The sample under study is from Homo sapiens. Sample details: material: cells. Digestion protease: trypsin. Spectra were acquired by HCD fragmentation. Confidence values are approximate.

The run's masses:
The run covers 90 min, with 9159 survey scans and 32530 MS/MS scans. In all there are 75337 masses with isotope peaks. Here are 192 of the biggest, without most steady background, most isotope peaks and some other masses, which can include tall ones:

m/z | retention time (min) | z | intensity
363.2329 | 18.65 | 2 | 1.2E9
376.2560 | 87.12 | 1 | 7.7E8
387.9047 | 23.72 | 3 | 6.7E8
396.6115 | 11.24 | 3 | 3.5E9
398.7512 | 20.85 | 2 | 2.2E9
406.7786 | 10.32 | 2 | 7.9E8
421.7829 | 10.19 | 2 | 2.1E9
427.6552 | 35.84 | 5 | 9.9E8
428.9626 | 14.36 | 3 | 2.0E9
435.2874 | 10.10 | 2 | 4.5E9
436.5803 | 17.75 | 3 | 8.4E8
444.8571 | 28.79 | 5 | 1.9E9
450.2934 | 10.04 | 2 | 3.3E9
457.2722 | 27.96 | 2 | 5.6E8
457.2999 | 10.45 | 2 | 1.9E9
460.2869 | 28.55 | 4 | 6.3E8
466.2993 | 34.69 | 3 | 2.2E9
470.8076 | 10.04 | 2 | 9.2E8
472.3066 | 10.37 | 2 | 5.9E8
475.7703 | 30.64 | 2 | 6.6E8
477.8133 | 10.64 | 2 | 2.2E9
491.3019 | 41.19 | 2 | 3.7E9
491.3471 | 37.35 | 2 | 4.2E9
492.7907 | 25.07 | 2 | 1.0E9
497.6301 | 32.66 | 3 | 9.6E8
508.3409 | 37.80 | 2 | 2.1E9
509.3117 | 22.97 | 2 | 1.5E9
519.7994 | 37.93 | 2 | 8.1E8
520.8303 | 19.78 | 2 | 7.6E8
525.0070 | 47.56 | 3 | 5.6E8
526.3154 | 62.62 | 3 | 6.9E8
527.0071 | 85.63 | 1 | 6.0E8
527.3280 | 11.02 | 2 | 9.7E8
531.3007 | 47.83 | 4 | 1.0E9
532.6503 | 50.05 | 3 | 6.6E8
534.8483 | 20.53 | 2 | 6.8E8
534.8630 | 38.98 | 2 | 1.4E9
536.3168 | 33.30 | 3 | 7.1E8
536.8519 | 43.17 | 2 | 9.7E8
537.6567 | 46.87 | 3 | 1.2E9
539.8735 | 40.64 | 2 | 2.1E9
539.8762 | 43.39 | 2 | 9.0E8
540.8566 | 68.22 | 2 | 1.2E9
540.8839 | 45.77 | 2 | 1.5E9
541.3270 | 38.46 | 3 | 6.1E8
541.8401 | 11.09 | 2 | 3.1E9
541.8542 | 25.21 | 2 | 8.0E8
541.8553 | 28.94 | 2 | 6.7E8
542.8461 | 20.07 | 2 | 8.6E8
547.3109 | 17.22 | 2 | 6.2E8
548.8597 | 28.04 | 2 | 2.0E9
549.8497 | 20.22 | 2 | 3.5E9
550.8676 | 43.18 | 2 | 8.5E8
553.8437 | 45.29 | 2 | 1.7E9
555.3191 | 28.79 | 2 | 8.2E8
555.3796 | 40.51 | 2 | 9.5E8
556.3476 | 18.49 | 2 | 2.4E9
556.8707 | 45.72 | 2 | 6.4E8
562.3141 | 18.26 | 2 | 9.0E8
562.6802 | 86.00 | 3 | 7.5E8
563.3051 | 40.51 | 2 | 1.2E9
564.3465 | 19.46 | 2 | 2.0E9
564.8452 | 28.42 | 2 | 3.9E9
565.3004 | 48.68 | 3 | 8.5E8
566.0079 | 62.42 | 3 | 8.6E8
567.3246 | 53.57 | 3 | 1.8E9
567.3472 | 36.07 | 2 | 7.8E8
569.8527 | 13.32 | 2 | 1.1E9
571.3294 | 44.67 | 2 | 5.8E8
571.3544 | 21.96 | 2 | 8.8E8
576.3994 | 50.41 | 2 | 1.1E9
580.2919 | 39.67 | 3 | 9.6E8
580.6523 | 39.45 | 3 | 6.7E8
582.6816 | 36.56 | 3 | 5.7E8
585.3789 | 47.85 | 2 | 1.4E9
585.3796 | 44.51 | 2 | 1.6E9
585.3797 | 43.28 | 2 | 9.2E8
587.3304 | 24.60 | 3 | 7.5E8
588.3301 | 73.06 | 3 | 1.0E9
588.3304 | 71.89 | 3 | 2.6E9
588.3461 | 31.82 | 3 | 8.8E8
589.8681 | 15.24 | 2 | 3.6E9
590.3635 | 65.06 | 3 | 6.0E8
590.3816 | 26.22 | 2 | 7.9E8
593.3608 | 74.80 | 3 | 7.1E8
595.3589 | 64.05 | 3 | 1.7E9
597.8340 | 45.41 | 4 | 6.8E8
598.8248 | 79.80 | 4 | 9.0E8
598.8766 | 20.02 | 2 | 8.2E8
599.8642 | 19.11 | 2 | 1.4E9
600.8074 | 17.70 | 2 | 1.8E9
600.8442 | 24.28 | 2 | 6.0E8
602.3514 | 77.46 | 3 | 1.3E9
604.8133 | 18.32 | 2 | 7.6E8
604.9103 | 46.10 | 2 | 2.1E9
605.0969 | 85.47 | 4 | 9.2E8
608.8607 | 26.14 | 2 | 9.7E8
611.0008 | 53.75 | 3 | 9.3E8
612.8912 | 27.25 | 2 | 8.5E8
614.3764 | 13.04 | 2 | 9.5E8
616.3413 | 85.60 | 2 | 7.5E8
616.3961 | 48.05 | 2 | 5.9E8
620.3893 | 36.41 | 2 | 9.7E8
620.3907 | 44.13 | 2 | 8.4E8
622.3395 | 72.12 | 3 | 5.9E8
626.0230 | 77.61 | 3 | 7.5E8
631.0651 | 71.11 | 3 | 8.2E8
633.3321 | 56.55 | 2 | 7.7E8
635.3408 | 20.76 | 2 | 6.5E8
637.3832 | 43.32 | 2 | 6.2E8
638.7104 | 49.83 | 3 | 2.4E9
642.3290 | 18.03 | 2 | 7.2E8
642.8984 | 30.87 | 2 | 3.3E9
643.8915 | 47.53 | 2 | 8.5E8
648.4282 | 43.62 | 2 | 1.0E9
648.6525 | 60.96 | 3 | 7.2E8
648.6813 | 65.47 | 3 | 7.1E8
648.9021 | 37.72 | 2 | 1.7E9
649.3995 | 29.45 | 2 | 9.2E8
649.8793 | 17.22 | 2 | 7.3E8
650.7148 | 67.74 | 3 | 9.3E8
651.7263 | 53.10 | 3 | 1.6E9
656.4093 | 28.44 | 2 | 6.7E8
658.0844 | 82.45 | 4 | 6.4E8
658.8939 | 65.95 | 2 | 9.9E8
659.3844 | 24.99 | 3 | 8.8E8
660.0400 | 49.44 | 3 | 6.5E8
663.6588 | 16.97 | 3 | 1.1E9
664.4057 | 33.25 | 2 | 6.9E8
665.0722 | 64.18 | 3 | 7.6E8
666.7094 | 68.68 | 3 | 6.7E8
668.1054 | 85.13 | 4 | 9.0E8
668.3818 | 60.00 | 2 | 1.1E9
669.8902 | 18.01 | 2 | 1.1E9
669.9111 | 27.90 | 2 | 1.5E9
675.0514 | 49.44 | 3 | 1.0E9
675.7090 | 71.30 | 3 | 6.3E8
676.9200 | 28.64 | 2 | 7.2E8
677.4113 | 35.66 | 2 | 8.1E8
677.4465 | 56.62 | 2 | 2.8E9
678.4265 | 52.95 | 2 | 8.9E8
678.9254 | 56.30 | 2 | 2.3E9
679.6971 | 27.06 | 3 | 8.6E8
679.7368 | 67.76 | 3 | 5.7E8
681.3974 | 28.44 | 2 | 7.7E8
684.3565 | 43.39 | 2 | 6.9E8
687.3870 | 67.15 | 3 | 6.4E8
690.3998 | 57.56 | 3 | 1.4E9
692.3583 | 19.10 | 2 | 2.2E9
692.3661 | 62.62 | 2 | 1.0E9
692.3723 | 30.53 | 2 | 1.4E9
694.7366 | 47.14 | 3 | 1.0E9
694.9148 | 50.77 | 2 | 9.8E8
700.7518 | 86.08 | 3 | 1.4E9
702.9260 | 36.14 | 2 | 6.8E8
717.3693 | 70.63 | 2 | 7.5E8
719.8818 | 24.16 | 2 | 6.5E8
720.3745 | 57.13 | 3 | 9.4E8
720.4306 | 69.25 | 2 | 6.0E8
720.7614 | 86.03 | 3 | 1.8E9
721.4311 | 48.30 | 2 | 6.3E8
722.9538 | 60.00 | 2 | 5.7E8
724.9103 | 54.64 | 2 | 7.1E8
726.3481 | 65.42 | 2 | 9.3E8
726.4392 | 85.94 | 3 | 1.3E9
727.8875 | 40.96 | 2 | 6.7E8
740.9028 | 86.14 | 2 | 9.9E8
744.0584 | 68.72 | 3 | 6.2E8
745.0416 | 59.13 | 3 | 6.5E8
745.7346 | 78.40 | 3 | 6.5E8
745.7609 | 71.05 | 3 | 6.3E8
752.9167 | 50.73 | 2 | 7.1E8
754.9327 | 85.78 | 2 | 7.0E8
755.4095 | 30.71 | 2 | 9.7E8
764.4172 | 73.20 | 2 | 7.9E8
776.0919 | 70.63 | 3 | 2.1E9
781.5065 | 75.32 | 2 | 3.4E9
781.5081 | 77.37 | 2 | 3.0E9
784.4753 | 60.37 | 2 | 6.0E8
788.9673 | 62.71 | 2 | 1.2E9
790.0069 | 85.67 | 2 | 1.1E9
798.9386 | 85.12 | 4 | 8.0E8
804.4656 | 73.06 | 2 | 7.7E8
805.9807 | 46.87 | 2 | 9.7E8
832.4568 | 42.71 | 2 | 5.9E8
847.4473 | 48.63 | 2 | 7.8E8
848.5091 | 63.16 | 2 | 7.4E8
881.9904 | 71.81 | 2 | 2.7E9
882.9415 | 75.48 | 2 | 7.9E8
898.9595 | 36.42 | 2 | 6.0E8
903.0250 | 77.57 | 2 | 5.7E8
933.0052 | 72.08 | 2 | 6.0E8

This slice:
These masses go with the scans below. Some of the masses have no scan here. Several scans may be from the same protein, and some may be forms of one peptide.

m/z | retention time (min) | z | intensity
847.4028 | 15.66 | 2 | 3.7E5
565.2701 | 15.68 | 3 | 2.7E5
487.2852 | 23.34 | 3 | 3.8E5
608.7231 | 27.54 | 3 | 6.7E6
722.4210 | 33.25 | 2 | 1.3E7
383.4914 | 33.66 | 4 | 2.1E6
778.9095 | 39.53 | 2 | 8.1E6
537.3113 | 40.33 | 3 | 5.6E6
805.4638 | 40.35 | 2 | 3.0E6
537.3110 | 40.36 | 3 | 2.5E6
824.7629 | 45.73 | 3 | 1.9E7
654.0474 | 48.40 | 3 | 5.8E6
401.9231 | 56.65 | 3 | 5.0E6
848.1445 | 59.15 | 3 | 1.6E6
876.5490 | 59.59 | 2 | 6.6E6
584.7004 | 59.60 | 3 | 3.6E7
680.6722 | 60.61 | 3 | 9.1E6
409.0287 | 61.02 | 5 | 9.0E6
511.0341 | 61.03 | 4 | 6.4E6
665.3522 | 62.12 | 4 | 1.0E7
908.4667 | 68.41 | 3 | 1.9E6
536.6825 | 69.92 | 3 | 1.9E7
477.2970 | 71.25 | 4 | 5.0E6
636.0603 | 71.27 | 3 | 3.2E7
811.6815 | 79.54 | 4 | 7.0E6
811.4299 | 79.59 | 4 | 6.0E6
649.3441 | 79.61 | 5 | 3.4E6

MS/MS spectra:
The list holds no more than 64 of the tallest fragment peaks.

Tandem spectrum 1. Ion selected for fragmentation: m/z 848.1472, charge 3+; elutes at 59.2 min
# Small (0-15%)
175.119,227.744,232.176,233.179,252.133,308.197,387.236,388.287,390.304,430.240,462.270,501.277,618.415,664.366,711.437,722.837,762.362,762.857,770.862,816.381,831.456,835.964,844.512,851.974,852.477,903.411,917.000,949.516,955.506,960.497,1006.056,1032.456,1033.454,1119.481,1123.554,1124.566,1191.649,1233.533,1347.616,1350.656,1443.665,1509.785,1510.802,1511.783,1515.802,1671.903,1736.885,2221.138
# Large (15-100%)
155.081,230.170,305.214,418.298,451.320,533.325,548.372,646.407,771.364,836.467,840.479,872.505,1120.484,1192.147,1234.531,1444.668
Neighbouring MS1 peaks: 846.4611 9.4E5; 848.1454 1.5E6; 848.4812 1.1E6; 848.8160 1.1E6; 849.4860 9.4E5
Identified fragments:
451.32 y1 +K(+304.21)
548.37 y2 +P
711.44 y3 +Y
840.48 y4 +E
955.51 y5 +D
835.96 y9 2+
418.30 b1 +(+304.21)-L
533.33 b2 +D
646.41 b3 +L
872.51 b5 +PE
851.97 b10 2+
390.30 a1
618.42 a3
844.51 a5
831.46 int(PGK(+304.21)ED)
960.50 int(PGK(+304.21)EDE)
305.21 tag ion
852.48 b10 2+ isotope
Proposed peptide: (+304.21)-LDLPEPGK(+304.21)EDEYPK(+304.21) (99%)

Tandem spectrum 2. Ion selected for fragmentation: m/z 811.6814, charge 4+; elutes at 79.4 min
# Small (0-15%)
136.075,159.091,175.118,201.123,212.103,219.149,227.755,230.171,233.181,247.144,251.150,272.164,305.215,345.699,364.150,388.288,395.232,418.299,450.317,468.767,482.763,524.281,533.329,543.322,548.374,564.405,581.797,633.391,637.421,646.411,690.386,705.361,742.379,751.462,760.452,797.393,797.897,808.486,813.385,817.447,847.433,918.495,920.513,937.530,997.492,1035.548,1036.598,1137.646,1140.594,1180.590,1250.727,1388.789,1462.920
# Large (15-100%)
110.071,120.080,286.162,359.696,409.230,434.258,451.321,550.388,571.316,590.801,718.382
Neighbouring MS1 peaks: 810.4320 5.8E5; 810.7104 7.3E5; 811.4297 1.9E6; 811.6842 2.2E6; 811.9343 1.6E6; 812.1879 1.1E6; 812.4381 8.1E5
Identified fragments:
451.32 y1 +K(+304.21)
550.39 y2 +V
637.42 y3 +S
751.46 y4 +N
808.49 y5 +G
937.53 y6 +E
1036.60 y7 +V
1137.65 y8 +T
1250.73 y9 +L
434.26 b1 +(+304.21)-E
571.32 b2 +H
286.16 b2 2+
718.38 b3 +F
359.70 b3 2+
817.45 b4 +V
409.23 b4 2+
482.76 b5 2+ +F
1180.59 b7 +TD
590.80 b7 2+
797.39 b11 2+
524.28 b6-H2O 2+
581.80 b7-H2O 2+
543.32 a2
690.39 a3
201.12 int(TV)
219.15 int(FV-CO)
247.14 int(FV)
251.15 int(HL)
364.15 int(FTD)
110.07 Imm-H
120.08 Imm-F
136.08 Imm-Y
305.22 tag ion
797.90 b11 2+ isotope
Proposed peptide: (+304.21)-EHFVFTDIDGQVYHLTVEGNSVK(+304.21) picked at isotope +1 (55%); (+304.21)-EHFVFTDIDGQ(+0.98)VYHLTVEGNSVK(+304.21) (30%); other (15%)
The 1 Da shift has two readings: isotope or deamidation.

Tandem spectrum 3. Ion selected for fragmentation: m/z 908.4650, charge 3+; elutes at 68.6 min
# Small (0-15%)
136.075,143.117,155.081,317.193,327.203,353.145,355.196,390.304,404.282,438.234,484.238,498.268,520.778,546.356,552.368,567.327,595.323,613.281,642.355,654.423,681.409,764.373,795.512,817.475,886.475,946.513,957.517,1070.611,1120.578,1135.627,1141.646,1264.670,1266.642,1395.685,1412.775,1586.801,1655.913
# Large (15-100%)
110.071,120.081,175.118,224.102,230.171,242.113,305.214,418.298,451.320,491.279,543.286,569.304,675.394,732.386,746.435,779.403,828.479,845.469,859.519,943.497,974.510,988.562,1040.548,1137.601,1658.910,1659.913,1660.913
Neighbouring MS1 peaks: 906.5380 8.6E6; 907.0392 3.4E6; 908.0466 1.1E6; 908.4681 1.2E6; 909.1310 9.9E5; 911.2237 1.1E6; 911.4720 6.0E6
Identified fragments:
175.12 y1 +R
317.19 y3 +AA
543.29 y5 +PE
642.36 y6 +V
886.48 y8 +PF
943.50 y9 +G
1040.55 y10 +P
520.78 y10 2+
1137.60 y11 +P
569.30 y11 2+
1266.64 y12 +E
1395.69 y13 +E
491.28 b2 +(+304.21)-GE
732.39 b5 +PSG
845.47 b6 +I
974.51 b7 +E
1120.58 y11-NH3
817.48 a6
946.51 a7
155.08 int(PG)
224.10 int(PSG-H2O)
242.11 int(PSG)
355.20 int(PSGI)
484.24 int(PSGIE)
498.27 int(PGPFV)
595.32 int(PPGPFV)
613.28 int(PSGLEE)
120.08 Imm-F
305.21 tag ion
Proposed peptide: (+304.21)-GEPSGIEPSGLEEPPGPFVPEAAR (99%)
Likely co-fragmented peptide: (+304.21)-LQEALEFETK(+304.21) [z=2] - y1 451.32, b2 546.36, y2 552.37, b3 675.39, y3 681.41, b4 746.44, y4 828.48, b5 859.52, y5 957.52, b6 988.56, b7 1135.63, y7 1141.65, b8 1264.67

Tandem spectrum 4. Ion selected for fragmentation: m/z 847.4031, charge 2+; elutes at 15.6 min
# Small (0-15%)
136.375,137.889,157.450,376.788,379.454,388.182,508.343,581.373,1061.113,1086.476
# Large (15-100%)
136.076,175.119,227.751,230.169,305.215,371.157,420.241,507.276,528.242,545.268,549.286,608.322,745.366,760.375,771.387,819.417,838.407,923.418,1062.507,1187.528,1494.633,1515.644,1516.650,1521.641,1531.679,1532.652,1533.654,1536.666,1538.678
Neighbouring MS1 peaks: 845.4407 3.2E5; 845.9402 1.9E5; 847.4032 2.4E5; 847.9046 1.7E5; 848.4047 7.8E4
Identified fragments:
175.12 y1 +R
545.27 y5
923.42 y8 +YQS
1086.48 y9 +Y
1187.53 y10 +T
507.28 b2 +(+304.21)-SD
608.32 b3 +T
771.39 b4 +Y
1062.51 b6 +YQ
528.24 y5-NH3
838.41 p-H2O 2+
371.16 int(PTGD)
136.08 Imm-Y
305.22 tag ion
Proposed peptide: (+304.21)-SDTYYQSPTGDR (99%)

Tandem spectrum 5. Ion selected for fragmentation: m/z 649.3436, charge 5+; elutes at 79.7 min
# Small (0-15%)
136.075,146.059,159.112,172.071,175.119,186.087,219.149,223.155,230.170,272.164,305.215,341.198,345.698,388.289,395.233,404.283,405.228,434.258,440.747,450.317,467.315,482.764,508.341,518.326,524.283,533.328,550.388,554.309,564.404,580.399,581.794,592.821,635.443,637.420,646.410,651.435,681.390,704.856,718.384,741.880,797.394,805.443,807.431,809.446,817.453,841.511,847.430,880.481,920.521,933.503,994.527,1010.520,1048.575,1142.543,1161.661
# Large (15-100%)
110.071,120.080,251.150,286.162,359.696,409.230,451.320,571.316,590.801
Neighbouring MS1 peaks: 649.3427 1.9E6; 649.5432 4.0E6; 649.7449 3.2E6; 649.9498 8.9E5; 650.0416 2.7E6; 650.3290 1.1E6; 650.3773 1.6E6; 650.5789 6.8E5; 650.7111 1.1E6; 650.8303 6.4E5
Identified fragments:
451.32 y1 +K(+304.21)
550.39 y2 +V
637.42 y3 +S
434.26 b1 +(+304.21)-E
571.32 b2 +H
286.16 b2 2+
718.38 b3 +F
359.70 b3 2+
817.45 b4 +V
409.23 b4 2+
482.76 b5 2+ +F
590.80 b7 2+ +TD
704.86 b9 2+ +ID
797.39 b11 2+ +GQ
880.48 y13-H2O 2+
524.28 b6-H2O 2+
581.79 b7-H2O 2+
172.07 int(GN)
186.09 int(GQ)
223.16 int(HL-CO)
251.15 int(HL)
110.07 Imm-H
120.08 Imm-F
136.08 Imm-Y
305.22 tag ion
Proposed peptide: (+304.21)-EHFVFTDIDGQVYHLTVEGNSVK(+304.21) (99%)

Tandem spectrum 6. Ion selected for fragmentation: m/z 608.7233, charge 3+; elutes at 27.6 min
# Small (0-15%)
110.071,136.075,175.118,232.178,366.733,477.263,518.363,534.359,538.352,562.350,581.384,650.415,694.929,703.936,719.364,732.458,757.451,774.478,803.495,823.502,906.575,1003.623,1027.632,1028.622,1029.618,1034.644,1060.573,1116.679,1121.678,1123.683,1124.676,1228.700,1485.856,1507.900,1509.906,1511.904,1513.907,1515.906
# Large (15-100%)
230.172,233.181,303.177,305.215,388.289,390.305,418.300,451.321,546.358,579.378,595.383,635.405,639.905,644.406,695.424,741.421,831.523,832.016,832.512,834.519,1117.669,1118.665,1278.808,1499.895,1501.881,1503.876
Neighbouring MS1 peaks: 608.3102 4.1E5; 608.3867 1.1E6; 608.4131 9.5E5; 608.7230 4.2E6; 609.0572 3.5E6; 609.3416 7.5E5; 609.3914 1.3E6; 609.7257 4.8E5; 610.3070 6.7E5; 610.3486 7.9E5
Identified fragments:
451.32 y1 +K(+304.21)
538.35 y2 +S
635.41 y3 +P
534.36 y4 2+ +K(+304.21)
1278.81 y6 +PN
639.91 y6 2+
703.94 y7 2+ +Q
418.30 b1 +(+304.21)-L
546.36 b2 +Q
757.45 b4 +PN
595.38 b5 2+ +K(+304.21)
694.93 y7-H2O 2+
695.42 y7-NH3 2+
390.31 a1
518.36 a2
644.41 int(PNK(+304.21))
305.22 tag ion
Proposed peptide: (+304.21)-LQPNK(+304.21)PSK(+304.21) (99%)

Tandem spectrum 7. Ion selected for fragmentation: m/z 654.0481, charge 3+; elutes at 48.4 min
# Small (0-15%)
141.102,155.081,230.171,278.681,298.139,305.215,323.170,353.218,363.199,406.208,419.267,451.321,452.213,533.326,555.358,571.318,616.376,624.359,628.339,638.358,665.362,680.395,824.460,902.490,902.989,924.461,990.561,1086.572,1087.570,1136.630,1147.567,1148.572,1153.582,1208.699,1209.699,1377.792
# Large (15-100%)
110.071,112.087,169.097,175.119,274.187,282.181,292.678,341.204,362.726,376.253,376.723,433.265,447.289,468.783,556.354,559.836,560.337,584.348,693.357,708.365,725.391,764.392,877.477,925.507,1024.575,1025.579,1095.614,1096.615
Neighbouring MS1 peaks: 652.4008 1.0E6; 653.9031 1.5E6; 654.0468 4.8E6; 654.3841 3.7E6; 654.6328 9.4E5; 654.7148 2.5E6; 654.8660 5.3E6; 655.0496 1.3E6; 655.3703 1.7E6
Identified fragments:
175.12 y1 +R
274.19 y2 +V
571.32 y5 +PAE
628.34 y6 +G
725.39 y7 +P
363.20 y7 2+
824.46 y8 +V
925.51 y9 +T
1024.58 y10 +V
1095.61 y11 +A
1208.70 y12 +L
376.25 b1 +(+304.21)-A
447.29 b2 +A
584.35 b3 +H
292.68 b3 2+
341.20 b4 2+ +P
376.72 b5 2+ +A
433.27 b6 2+ +L
468.78 b7 2+ +A
708.37 y7-NH3
559.84 b9-H2O 2+
556.35 a3
141.10 int(PA-CO)
155.08 int(PG)
169.10 int(PA)
282.18 int(PAL)
298.14 int(PAE)
323.17 int(PGPA)
353.22 int(PALA)
452.21 int(PGPAE)
110.07 Imm-H
112.09 Imm-R-NH3
305.22 tag ion
1025.58 y10 isotope
1096.62 y11 isotope
1209.70 y12 isotope
Proposed peptide: (+304.21)-AAHPALAVTVPGPAEVR (99%)

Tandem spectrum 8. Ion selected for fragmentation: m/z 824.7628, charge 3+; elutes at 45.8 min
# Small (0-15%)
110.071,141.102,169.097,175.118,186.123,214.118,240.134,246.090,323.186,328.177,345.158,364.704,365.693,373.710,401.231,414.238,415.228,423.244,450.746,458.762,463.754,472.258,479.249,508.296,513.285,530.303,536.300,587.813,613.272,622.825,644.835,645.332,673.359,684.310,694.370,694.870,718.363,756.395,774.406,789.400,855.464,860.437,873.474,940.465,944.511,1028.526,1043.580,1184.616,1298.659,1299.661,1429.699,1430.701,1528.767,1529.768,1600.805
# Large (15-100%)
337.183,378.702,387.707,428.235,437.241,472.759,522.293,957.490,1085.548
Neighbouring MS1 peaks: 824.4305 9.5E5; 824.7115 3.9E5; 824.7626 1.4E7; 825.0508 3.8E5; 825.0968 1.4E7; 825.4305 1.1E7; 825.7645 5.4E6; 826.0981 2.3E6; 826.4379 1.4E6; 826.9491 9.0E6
Identified fragments:
175.12 y1 +R
530.30 y5
718.36 y7 +GM
789.40 y8 +A
860.44 y9 +A
957.49 y10 +P
479.25 y10 2+
1028.53 y11 +A
1085.55 y12 +G
1184.62 y13 +V
1298.66 y14 +N
1429.70 y15 +M
1528.77 y16 +V
536.30 b3 +(+304.21)-SGS
673.36 b4 +H
337.18 b4 2+
774.41 b5 +T
387.71 b5 2+
873.47 b6 +V
437.24 b6 2+
944.51 b7 +A
472.76 b7 2+
1043.58 b8 +V
522.29 b8 2+
587.81 b9 2+ +M
644.84 b10 2+ +N
694.37 b11 2+ +V
940.47 y10-NH3
328.18 b4-H2O 2+
756.40 b5-H2O
378.70 b5-H2O 2+
855.46 b6-H2O
428.24 b6-H2O 2+
463.75 b7-H2O 2+
141.10 int(AP-CO)
169.10 int(AP)
186.12 int(NV-CO)
214.12 int(NV)
240.13 int(APA)
246.09 int(MN)
345.16 int(VMN)
110.07 Imm-H
645.33 b10 2+ isotope
694.87 b11 2+ isotope
1299.66 y14 isotope
1430.70 y15 isotope
1529.77 y16 isotope
Proposed peptide: (+304.21)-SGSHTVAVMNVGAPAAGMNAAVR (99%)

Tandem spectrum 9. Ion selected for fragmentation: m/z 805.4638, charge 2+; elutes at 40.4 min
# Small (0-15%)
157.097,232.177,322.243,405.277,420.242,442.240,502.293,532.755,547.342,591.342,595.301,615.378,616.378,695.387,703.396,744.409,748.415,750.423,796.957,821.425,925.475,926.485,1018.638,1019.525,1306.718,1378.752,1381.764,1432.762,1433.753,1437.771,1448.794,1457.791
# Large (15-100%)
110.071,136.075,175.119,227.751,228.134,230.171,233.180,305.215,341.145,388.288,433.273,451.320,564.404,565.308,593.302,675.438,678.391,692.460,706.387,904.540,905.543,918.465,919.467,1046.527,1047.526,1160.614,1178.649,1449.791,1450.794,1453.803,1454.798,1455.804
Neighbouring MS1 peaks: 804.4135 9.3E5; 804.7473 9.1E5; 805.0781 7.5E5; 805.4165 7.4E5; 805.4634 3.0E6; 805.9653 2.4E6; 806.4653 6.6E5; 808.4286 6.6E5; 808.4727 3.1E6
Identified fragments:
451.32 y1 +K(+304.21)
564.40 y2 +L
692.46 y3 +Q
904.54 y5 +PD
433.27 b1 +(+304.21)-Q
593.30 b2 +C(+57.02)
706.39 b3 +L
918.47 b5 +PD
1046.53 b6 +Q
675.44 y3-NH3
405.28 a1
565.31 a2
678.39 a3
796.96 p-NH3 2+
341.15 int(PDQ)
305.22 tag ion
Proposed peptide: (+304.21)-QC(+57.02)LPDQLK(+304.21) (99%)

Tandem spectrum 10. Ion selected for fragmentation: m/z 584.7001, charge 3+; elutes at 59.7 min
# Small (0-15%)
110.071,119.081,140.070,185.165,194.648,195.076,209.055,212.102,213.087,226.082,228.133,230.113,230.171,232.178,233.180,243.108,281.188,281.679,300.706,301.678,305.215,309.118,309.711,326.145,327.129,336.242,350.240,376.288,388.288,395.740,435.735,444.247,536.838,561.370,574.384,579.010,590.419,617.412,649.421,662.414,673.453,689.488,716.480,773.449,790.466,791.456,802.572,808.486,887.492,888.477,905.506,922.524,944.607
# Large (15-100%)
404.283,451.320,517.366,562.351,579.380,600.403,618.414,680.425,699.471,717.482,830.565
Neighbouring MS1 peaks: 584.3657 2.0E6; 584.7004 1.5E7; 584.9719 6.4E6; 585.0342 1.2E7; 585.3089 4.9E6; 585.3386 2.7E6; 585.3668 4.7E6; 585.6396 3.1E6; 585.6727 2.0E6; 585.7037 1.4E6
Identified fragments:
451.32 y1 +K(+304.21)
579.38 y2 +Q
680.43 y3 +T
808.49 y4 +Q
922.52 y5 +N
404.28 b1 +(+304.21)-V
517.37 b2 +L
618.41 b3 +T
717.48 b4 +V
830.57 b5 +I
944.61 b6 +N
561.37 y2-H2O
562.35 y2-NH3
281.68 y2-NH3 2+
662.41 y3-H2O
790.47 y4-H2O
791.46 y4-NH3
395.74 y4-H2O 2+
905.51 y5-NH3
600.40 b3-H2O
699.47 b4-H2O
376.29 a1
590.42 a3
689.49 a4
802.57 a5
212.10 int(QT-H2O)
228.13 int(IN)
230.11 int(QT)
243.11 int(NQ)
305.22 tag ion
Proposed peptide: (+304.21)-VLTVINQTQK(+304.21) (99%)

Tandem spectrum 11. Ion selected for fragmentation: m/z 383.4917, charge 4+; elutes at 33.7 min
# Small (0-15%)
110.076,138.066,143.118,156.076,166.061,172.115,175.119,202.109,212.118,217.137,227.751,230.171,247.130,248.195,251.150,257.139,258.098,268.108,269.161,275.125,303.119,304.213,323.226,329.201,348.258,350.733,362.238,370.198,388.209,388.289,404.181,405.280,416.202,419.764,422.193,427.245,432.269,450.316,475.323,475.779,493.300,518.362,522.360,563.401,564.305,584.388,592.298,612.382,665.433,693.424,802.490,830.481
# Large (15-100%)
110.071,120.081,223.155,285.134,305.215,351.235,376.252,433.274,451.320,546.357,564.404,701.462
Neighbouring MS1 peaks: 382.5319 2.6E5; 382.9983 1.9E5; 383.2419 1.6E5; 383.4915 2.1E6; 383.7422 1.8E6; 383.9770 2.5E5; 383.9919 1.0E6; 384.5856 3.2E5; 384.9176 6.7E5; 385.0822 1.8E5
Identified fragments:
451.32 y1 +K(+304.21)
564.40 y2 +I
701.46 y3 +H
351.24 y3 2+
419.76 y4 2+ +H
493.30 y5 2+ +F
329.20 y5 3+
376.25 b1 +(+304.21)-A
433.27 b2 +G
546.36 b3 +L
693.42 b4 +F
830.48 b5 +H
348.26 a1
405.28 a2
518.36 a3
665.43 a4
802.49 a5
223.16 int(HI-CO)
247.13 int(HH-CO)
251.15 int(HI)
257.14 int(FH-CO)
275.13 int(HH)
285.13 int(FH)
388.21 int(HHI)
422.19 int(FHH)
110.07 Imm-H
120.08 Imm-F
305.22 tag ion
Proposed peptide: (+304.21)-AGLFHHIK(+304.21) (99%)

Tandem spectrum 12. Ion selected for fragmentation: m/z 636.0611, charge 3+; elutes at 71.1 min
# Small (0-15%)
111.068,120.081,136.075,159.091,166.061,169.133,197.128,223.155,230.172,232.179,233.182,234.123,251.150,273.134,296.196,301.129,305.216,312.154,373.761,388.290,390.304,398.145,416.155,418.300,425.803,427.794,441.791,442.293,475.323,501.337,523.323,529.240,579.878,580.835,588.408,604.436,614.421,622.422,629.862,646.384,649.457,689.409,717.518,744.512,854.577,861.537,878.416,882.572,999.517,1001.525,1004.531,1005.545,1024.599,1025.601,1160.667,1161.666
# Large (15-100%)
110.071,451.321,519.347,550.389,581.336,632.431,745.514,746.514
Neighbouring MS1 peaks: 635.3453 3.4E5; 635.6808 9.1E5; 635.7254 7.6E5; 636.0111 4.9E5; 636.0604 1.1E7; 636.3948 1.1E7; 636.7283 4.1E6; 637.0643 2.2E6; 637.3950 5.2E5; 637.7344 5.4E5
Identified fragments:
451.32 y1 +K(+304.21)
550.39 y2 +V
649.46 y3 +V
746.51 y4 +P
373.76 y4 2+
861.54 y5 +D
1024.60 y6 +Y
1161.67 y7 +H
581.34 y7 2+
418.30 b1 +(+304.21)-L
519.35 b2 +T
632.43 b3 +L
745.51 b4 +L
882.57 b5 +H
441.79 b5 2+
523.32 b6 2+ +Y
1160.67 b7 +D
580.84 b7 2+
501.34 b2-H2O
614.42 b3-H2O
390.30 a1
604.44 a3
717.52 a4
854.58 a5
169.13 int(PV-CO)
197.13 int(PV)
223.16 int(LH-CO)
251.15 int(LH)
273.13 int(HY-CO)
296.20 int(PVV)
301.13 int(HY)
312.15 int(DPV)
416.16 int(HYD)
529.24 int(LHYD)
110.07 Imm-H
136.08 Imm-Y
305.22 tag ion
442.29 b5 2+ isotope
1025.60 y6 isotope
Proposed peptide: (+304.21)-LTLLHYDPVVK(+304.21) (99%)

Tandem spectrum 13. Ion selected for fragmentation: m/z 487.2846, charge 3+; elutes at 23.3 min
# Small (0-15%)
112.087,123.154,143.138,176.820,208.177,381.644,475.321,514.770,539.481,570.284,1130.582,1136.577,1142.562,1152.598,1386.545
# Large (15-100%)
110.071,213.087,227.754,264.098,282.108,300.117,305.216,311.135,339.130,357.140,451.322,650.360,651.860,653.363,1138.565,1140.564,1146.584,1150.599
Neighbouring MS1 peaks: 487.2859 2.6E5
Identified fragments: no assignments
Proposed peptide: unidentified

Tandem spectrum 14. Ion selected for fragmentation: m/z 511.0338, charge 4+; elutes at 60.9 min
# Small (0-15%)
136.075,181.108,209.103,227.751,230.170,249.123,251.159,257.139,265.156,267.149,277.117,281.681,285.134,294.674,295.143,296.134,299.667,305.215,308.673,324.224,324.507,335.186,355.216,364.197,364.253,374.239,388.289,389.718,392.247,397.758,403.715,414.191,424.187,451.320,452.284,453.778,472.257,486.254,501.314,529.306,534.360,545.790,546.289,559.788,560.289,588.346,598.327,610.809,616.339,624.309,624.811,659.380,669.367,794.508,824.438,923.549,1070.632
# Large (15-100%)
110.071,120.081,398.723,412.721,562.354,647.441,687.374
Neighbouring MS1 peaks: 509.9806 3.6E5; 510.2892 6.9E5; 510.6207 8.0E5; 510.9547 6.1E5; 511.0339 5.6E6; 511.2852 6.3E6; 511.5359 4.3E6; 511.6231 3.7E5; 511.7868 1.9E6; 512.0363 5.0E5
Identified fragments:
451.32 y1 +K(+304.21)
534.36 y2 +T(-18.01)
647.44 y3 +L
324.22 y3 2+
794.51 y4 +F
397.76 y4 2+
923.55 y5 +E
1070.63 y6 +F
392.25 b1 +(+304.21)-S
529.31 b2 +H
265.16 b2 2+
616.34 b3 +S
308.67 b3 2+
687.37 b4 +A
824.44 b5 +H
412.72 b5 2+
486.25 b6 2+ +F
324.51 b6 3+
559.79 b7 2+ +F
624.31 b8 2+ +E
598.33 b3-H2O
299.67 b3-H2O 2+
669.37 b4-H2O
335.19 b4-H2O 2+
403.72 b5-H2O 2+
364.25 a1
501.31 a2
588.35 a3
659.38 a4
181.11 int(AH-CO)
209.10 int(AH)
249.12 int(FE-CO)
257.14 int(HF-CO)
267.15 int(FF-CO)
277.12 int(FE)
285.13 int(HF)
295.14 int(FF)
296.13 int(HSA)
424.19 int(FFE)
110.07 Imm-H
120.08 Imm-F
305.22 tag ion
560.29 b7 2+ isotope
Proposed peptide: (+304.21)-SHSAHFFEFLT(-18.01)K(+304.21) (90%)

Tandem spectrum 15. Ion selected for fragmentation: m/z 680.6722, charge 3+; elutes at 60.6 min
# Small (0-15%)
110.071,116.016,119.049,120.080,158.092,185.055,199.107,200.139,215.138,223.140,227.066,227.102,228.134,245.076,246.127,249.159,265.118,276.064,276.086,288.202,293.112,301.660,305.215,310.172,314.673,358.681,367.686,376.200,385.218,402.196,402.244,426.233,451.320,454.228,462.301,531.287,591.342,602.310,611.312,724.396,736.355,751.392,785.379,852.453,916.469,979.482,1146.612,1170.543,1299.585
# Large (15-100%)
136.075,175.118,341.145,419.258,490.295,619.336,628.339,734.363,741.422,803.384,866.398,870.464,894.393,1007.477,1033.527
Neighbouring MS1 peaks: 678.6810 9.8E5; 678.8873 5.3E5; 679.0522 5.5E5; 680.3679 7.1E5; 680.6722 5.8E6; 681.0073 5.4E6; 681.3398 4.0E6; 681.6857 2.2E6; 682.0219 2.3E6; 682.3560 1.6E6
Identified fragments:
175.12 y1 +R
288.20 y2 +I
402.24 y3 +N
531.29 y4 +E
628.34 y5 +P
314.67 y5 2+
741.42 y6 +L
870.46 y7 +E
1033.53 y8 +Y
1146.61 y9 +L
419.26 b1 +(+304.21)-N
490.30 b2 +A
619.34 b3 +E
734.36 b4 +D
894.39 b5 +C(+57.02)
1007.48 b6 +L
1170.54 b7 +Y
1299.59 b8 +E
158.09 y1-NH3
385.22 y3-NH3
611.31 y5-NH3
724.40 y6-NH3
852.45 y7-H2O
602.31 b3-NH3
462.30 a2
591.34 a3
866.40 a5
979.48 a6
199.11 int(PE-CO)
200.14 int(NI-CO)
227.07 int(ED-H2O)
227.10 int(PE)
228.13 int(NI)
245.08 int(ED)
265.12 int(YE-CO)
276.06 int(DC(+57.02))
293.11 int(YE)
341.15 int(PEN)
454.23 int(LPEN)
136.08 Imm-Y
305.22 tag ion
Proposed peptide: (+304.21)-NAEDC(+57.02)LYELPENIR (99%)

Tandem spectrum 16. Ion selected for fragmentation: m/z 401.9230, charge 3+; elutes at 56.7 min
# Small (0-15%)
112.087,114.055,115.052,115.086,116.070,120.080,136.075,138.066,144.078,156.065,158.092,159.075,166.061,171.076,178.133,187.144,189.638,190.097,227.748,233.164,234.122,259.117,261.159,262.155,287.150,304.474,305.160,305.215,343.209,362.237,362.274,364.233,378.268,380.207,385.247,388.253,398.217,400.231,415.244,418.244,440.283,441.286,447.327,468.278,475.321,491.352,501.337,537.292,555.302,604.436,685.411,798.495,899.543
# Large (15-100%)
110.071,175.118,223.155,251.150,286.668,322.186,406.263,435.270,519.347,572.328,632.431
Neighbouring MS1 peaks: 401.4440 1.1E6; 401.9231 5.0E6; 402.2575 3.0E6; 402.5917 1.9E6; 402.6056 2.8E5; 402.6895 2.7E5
Identified fragments:
175.12 y1 +R
322.19 y2 +F
435.27 y3 +L
572.33 y4 +H
286.67 y4 2+
685.41 y5 +I
343.21 y5 2+
798.50 y6 +L
406.26 b1 +(+304.21)-T
519.35 b2 +L
632.43 b3 +I
385.25 b4 2+ +H
158.09 y1-NH3
305.16 y2-NH3
418.24 y3-NH3
555.30 y4-NH3
501.34 b2-H2O
378.27 a1
491.35 a2
604.44 a3
223.16 int(IH-CO)
233.16 int(LF-CO)
251.15 int(IH)
261.16 int(LF)
364.23 int(LIH)
398.22 int(HLF)
110.07 Imm-H
112.09 Imm-R-NH3
120.08 Imm-F
305.22 tag ion
Proposed peptide: (+304.21)-TLIHLFR (99%)

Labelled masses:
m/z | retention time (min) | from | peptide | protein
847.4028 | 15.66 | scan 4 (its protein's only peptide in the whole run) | (+304.21)-SDTYYQSPTGDR | MBD1 (rests on one peptide)
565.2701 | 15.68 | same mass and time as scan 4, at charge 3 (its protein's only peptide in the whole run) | (+304.21)-SDTYYQSPTGDR | MBD1 (rests on one peptide)
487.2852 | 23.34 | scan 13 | not assigned | -
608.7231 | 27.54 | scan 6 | (+304.21)-LQPNK(+304.21)PSK(+304.21) | SDAD1
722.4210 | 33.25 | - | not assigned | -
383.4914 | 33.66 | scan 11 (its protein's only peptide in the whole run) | (+304.21)-AGLFHHIK(+304.21) | ZSCAN12 (rests on one peptide)
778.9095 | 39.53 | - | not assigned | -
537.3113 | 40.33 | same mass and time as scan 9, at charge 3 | (+304.21)-QC(+57.02)LPDQLK(+304.21) | CNOT9
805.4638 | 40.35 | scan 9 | (+304.21)-QC(+57.02)LPDQLK(+304.21) | CNOT9
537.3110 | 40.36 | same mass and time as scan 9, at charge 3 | (+304.21)-QC(+57.02)LPDQLK(+304.21) | CNOT9
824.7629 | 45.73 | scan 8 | (+304.21)-SGSHTVAVMNVGAPAAGMNAAVR | PFKM
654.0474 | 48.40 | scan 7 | (+304.21)-AAHPALAVTVPGPAEVR | USP6NL
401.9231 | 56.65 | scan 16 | (+304.21)-TLIHLFR | SDAD1
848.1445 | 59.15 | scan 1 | (+304.21)-LDLPEPGK(+304.21)EDEYPK(+304.21) | USP6NL
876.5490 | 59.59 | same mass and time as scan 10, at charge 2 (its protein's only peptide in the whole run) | (+304.21)-VLTVINQTQK(+304.21) | RPL35 (rests on one peptide)
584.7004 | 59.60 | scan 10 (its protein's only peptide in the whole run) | (+304.21)-VLTVINQTQK(+304.21) | RPL35 (rests on one peptide)
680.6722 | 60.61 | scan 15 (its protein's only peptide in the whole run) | (+304.21)-NAEDC(+57.02)LYELPENIR | C9orf78 (rests on one peptide)
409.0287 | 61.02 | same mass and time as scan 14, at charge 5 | (+304.21)-SHSAHFFEFLT(-18.01)K(+304.21) | DDT (or a close relative)
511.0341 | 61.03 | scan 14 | (+304.21)-SHSAHFFEFLT(-18.01)K(+304.21) | DDT (or a close relative)
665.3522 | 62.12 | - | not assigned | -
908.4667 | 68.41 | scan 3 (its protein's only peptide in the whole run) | (+304.21)-GEPSGIEPSGLEEPPGPFVPEAAR | AJUBA (rests on one peptide)
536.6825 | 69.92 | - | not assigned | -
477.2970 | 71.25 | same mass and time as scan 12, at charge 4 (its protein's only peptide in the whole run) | (+304.21)-LTLLHYDPVVK(+304.21) | MRPL33 (rests on one peptide)
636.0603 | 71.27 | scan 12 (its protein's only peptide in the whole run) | (+304.21)-LTLLHYDPVVK(+304.21) | MRPL33 (rests on one peptide)
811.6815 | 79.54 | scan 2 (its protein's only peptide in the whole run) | (+304.21)-EHFVFTDIDGQVYHLTVEGNSVK(+304.21) picked at isotope +1 (uncertain) | WDR11 (rests on one peptide)
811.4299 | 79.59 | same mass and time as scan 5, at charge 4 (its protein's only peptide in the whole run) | (+304.21)-EHFVFTDIDGQVYHLTVEGNSVK(+304.21) | WDR11 (rests on one peptide)
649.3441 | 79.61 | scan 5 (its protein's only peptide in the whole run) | (+304.21)-EHFVFTDIDGQVYHLTVEGNSVK(+304.21) | WDR11 (rests on one peptide)

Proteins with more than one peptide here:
- Scans 1 and 7: 2 peptides of USP6 N-terminal-like protein (USP6NL, Q92738). These scans cover residues 354-367 and 510-526 of its 828 residues.
- Scans 6 and 16: 2 peptides of Protein SDA1 homolog (SDAD1, Q9NVU7). These scans cover residues 47-54 and 434-440 of its 687 residues.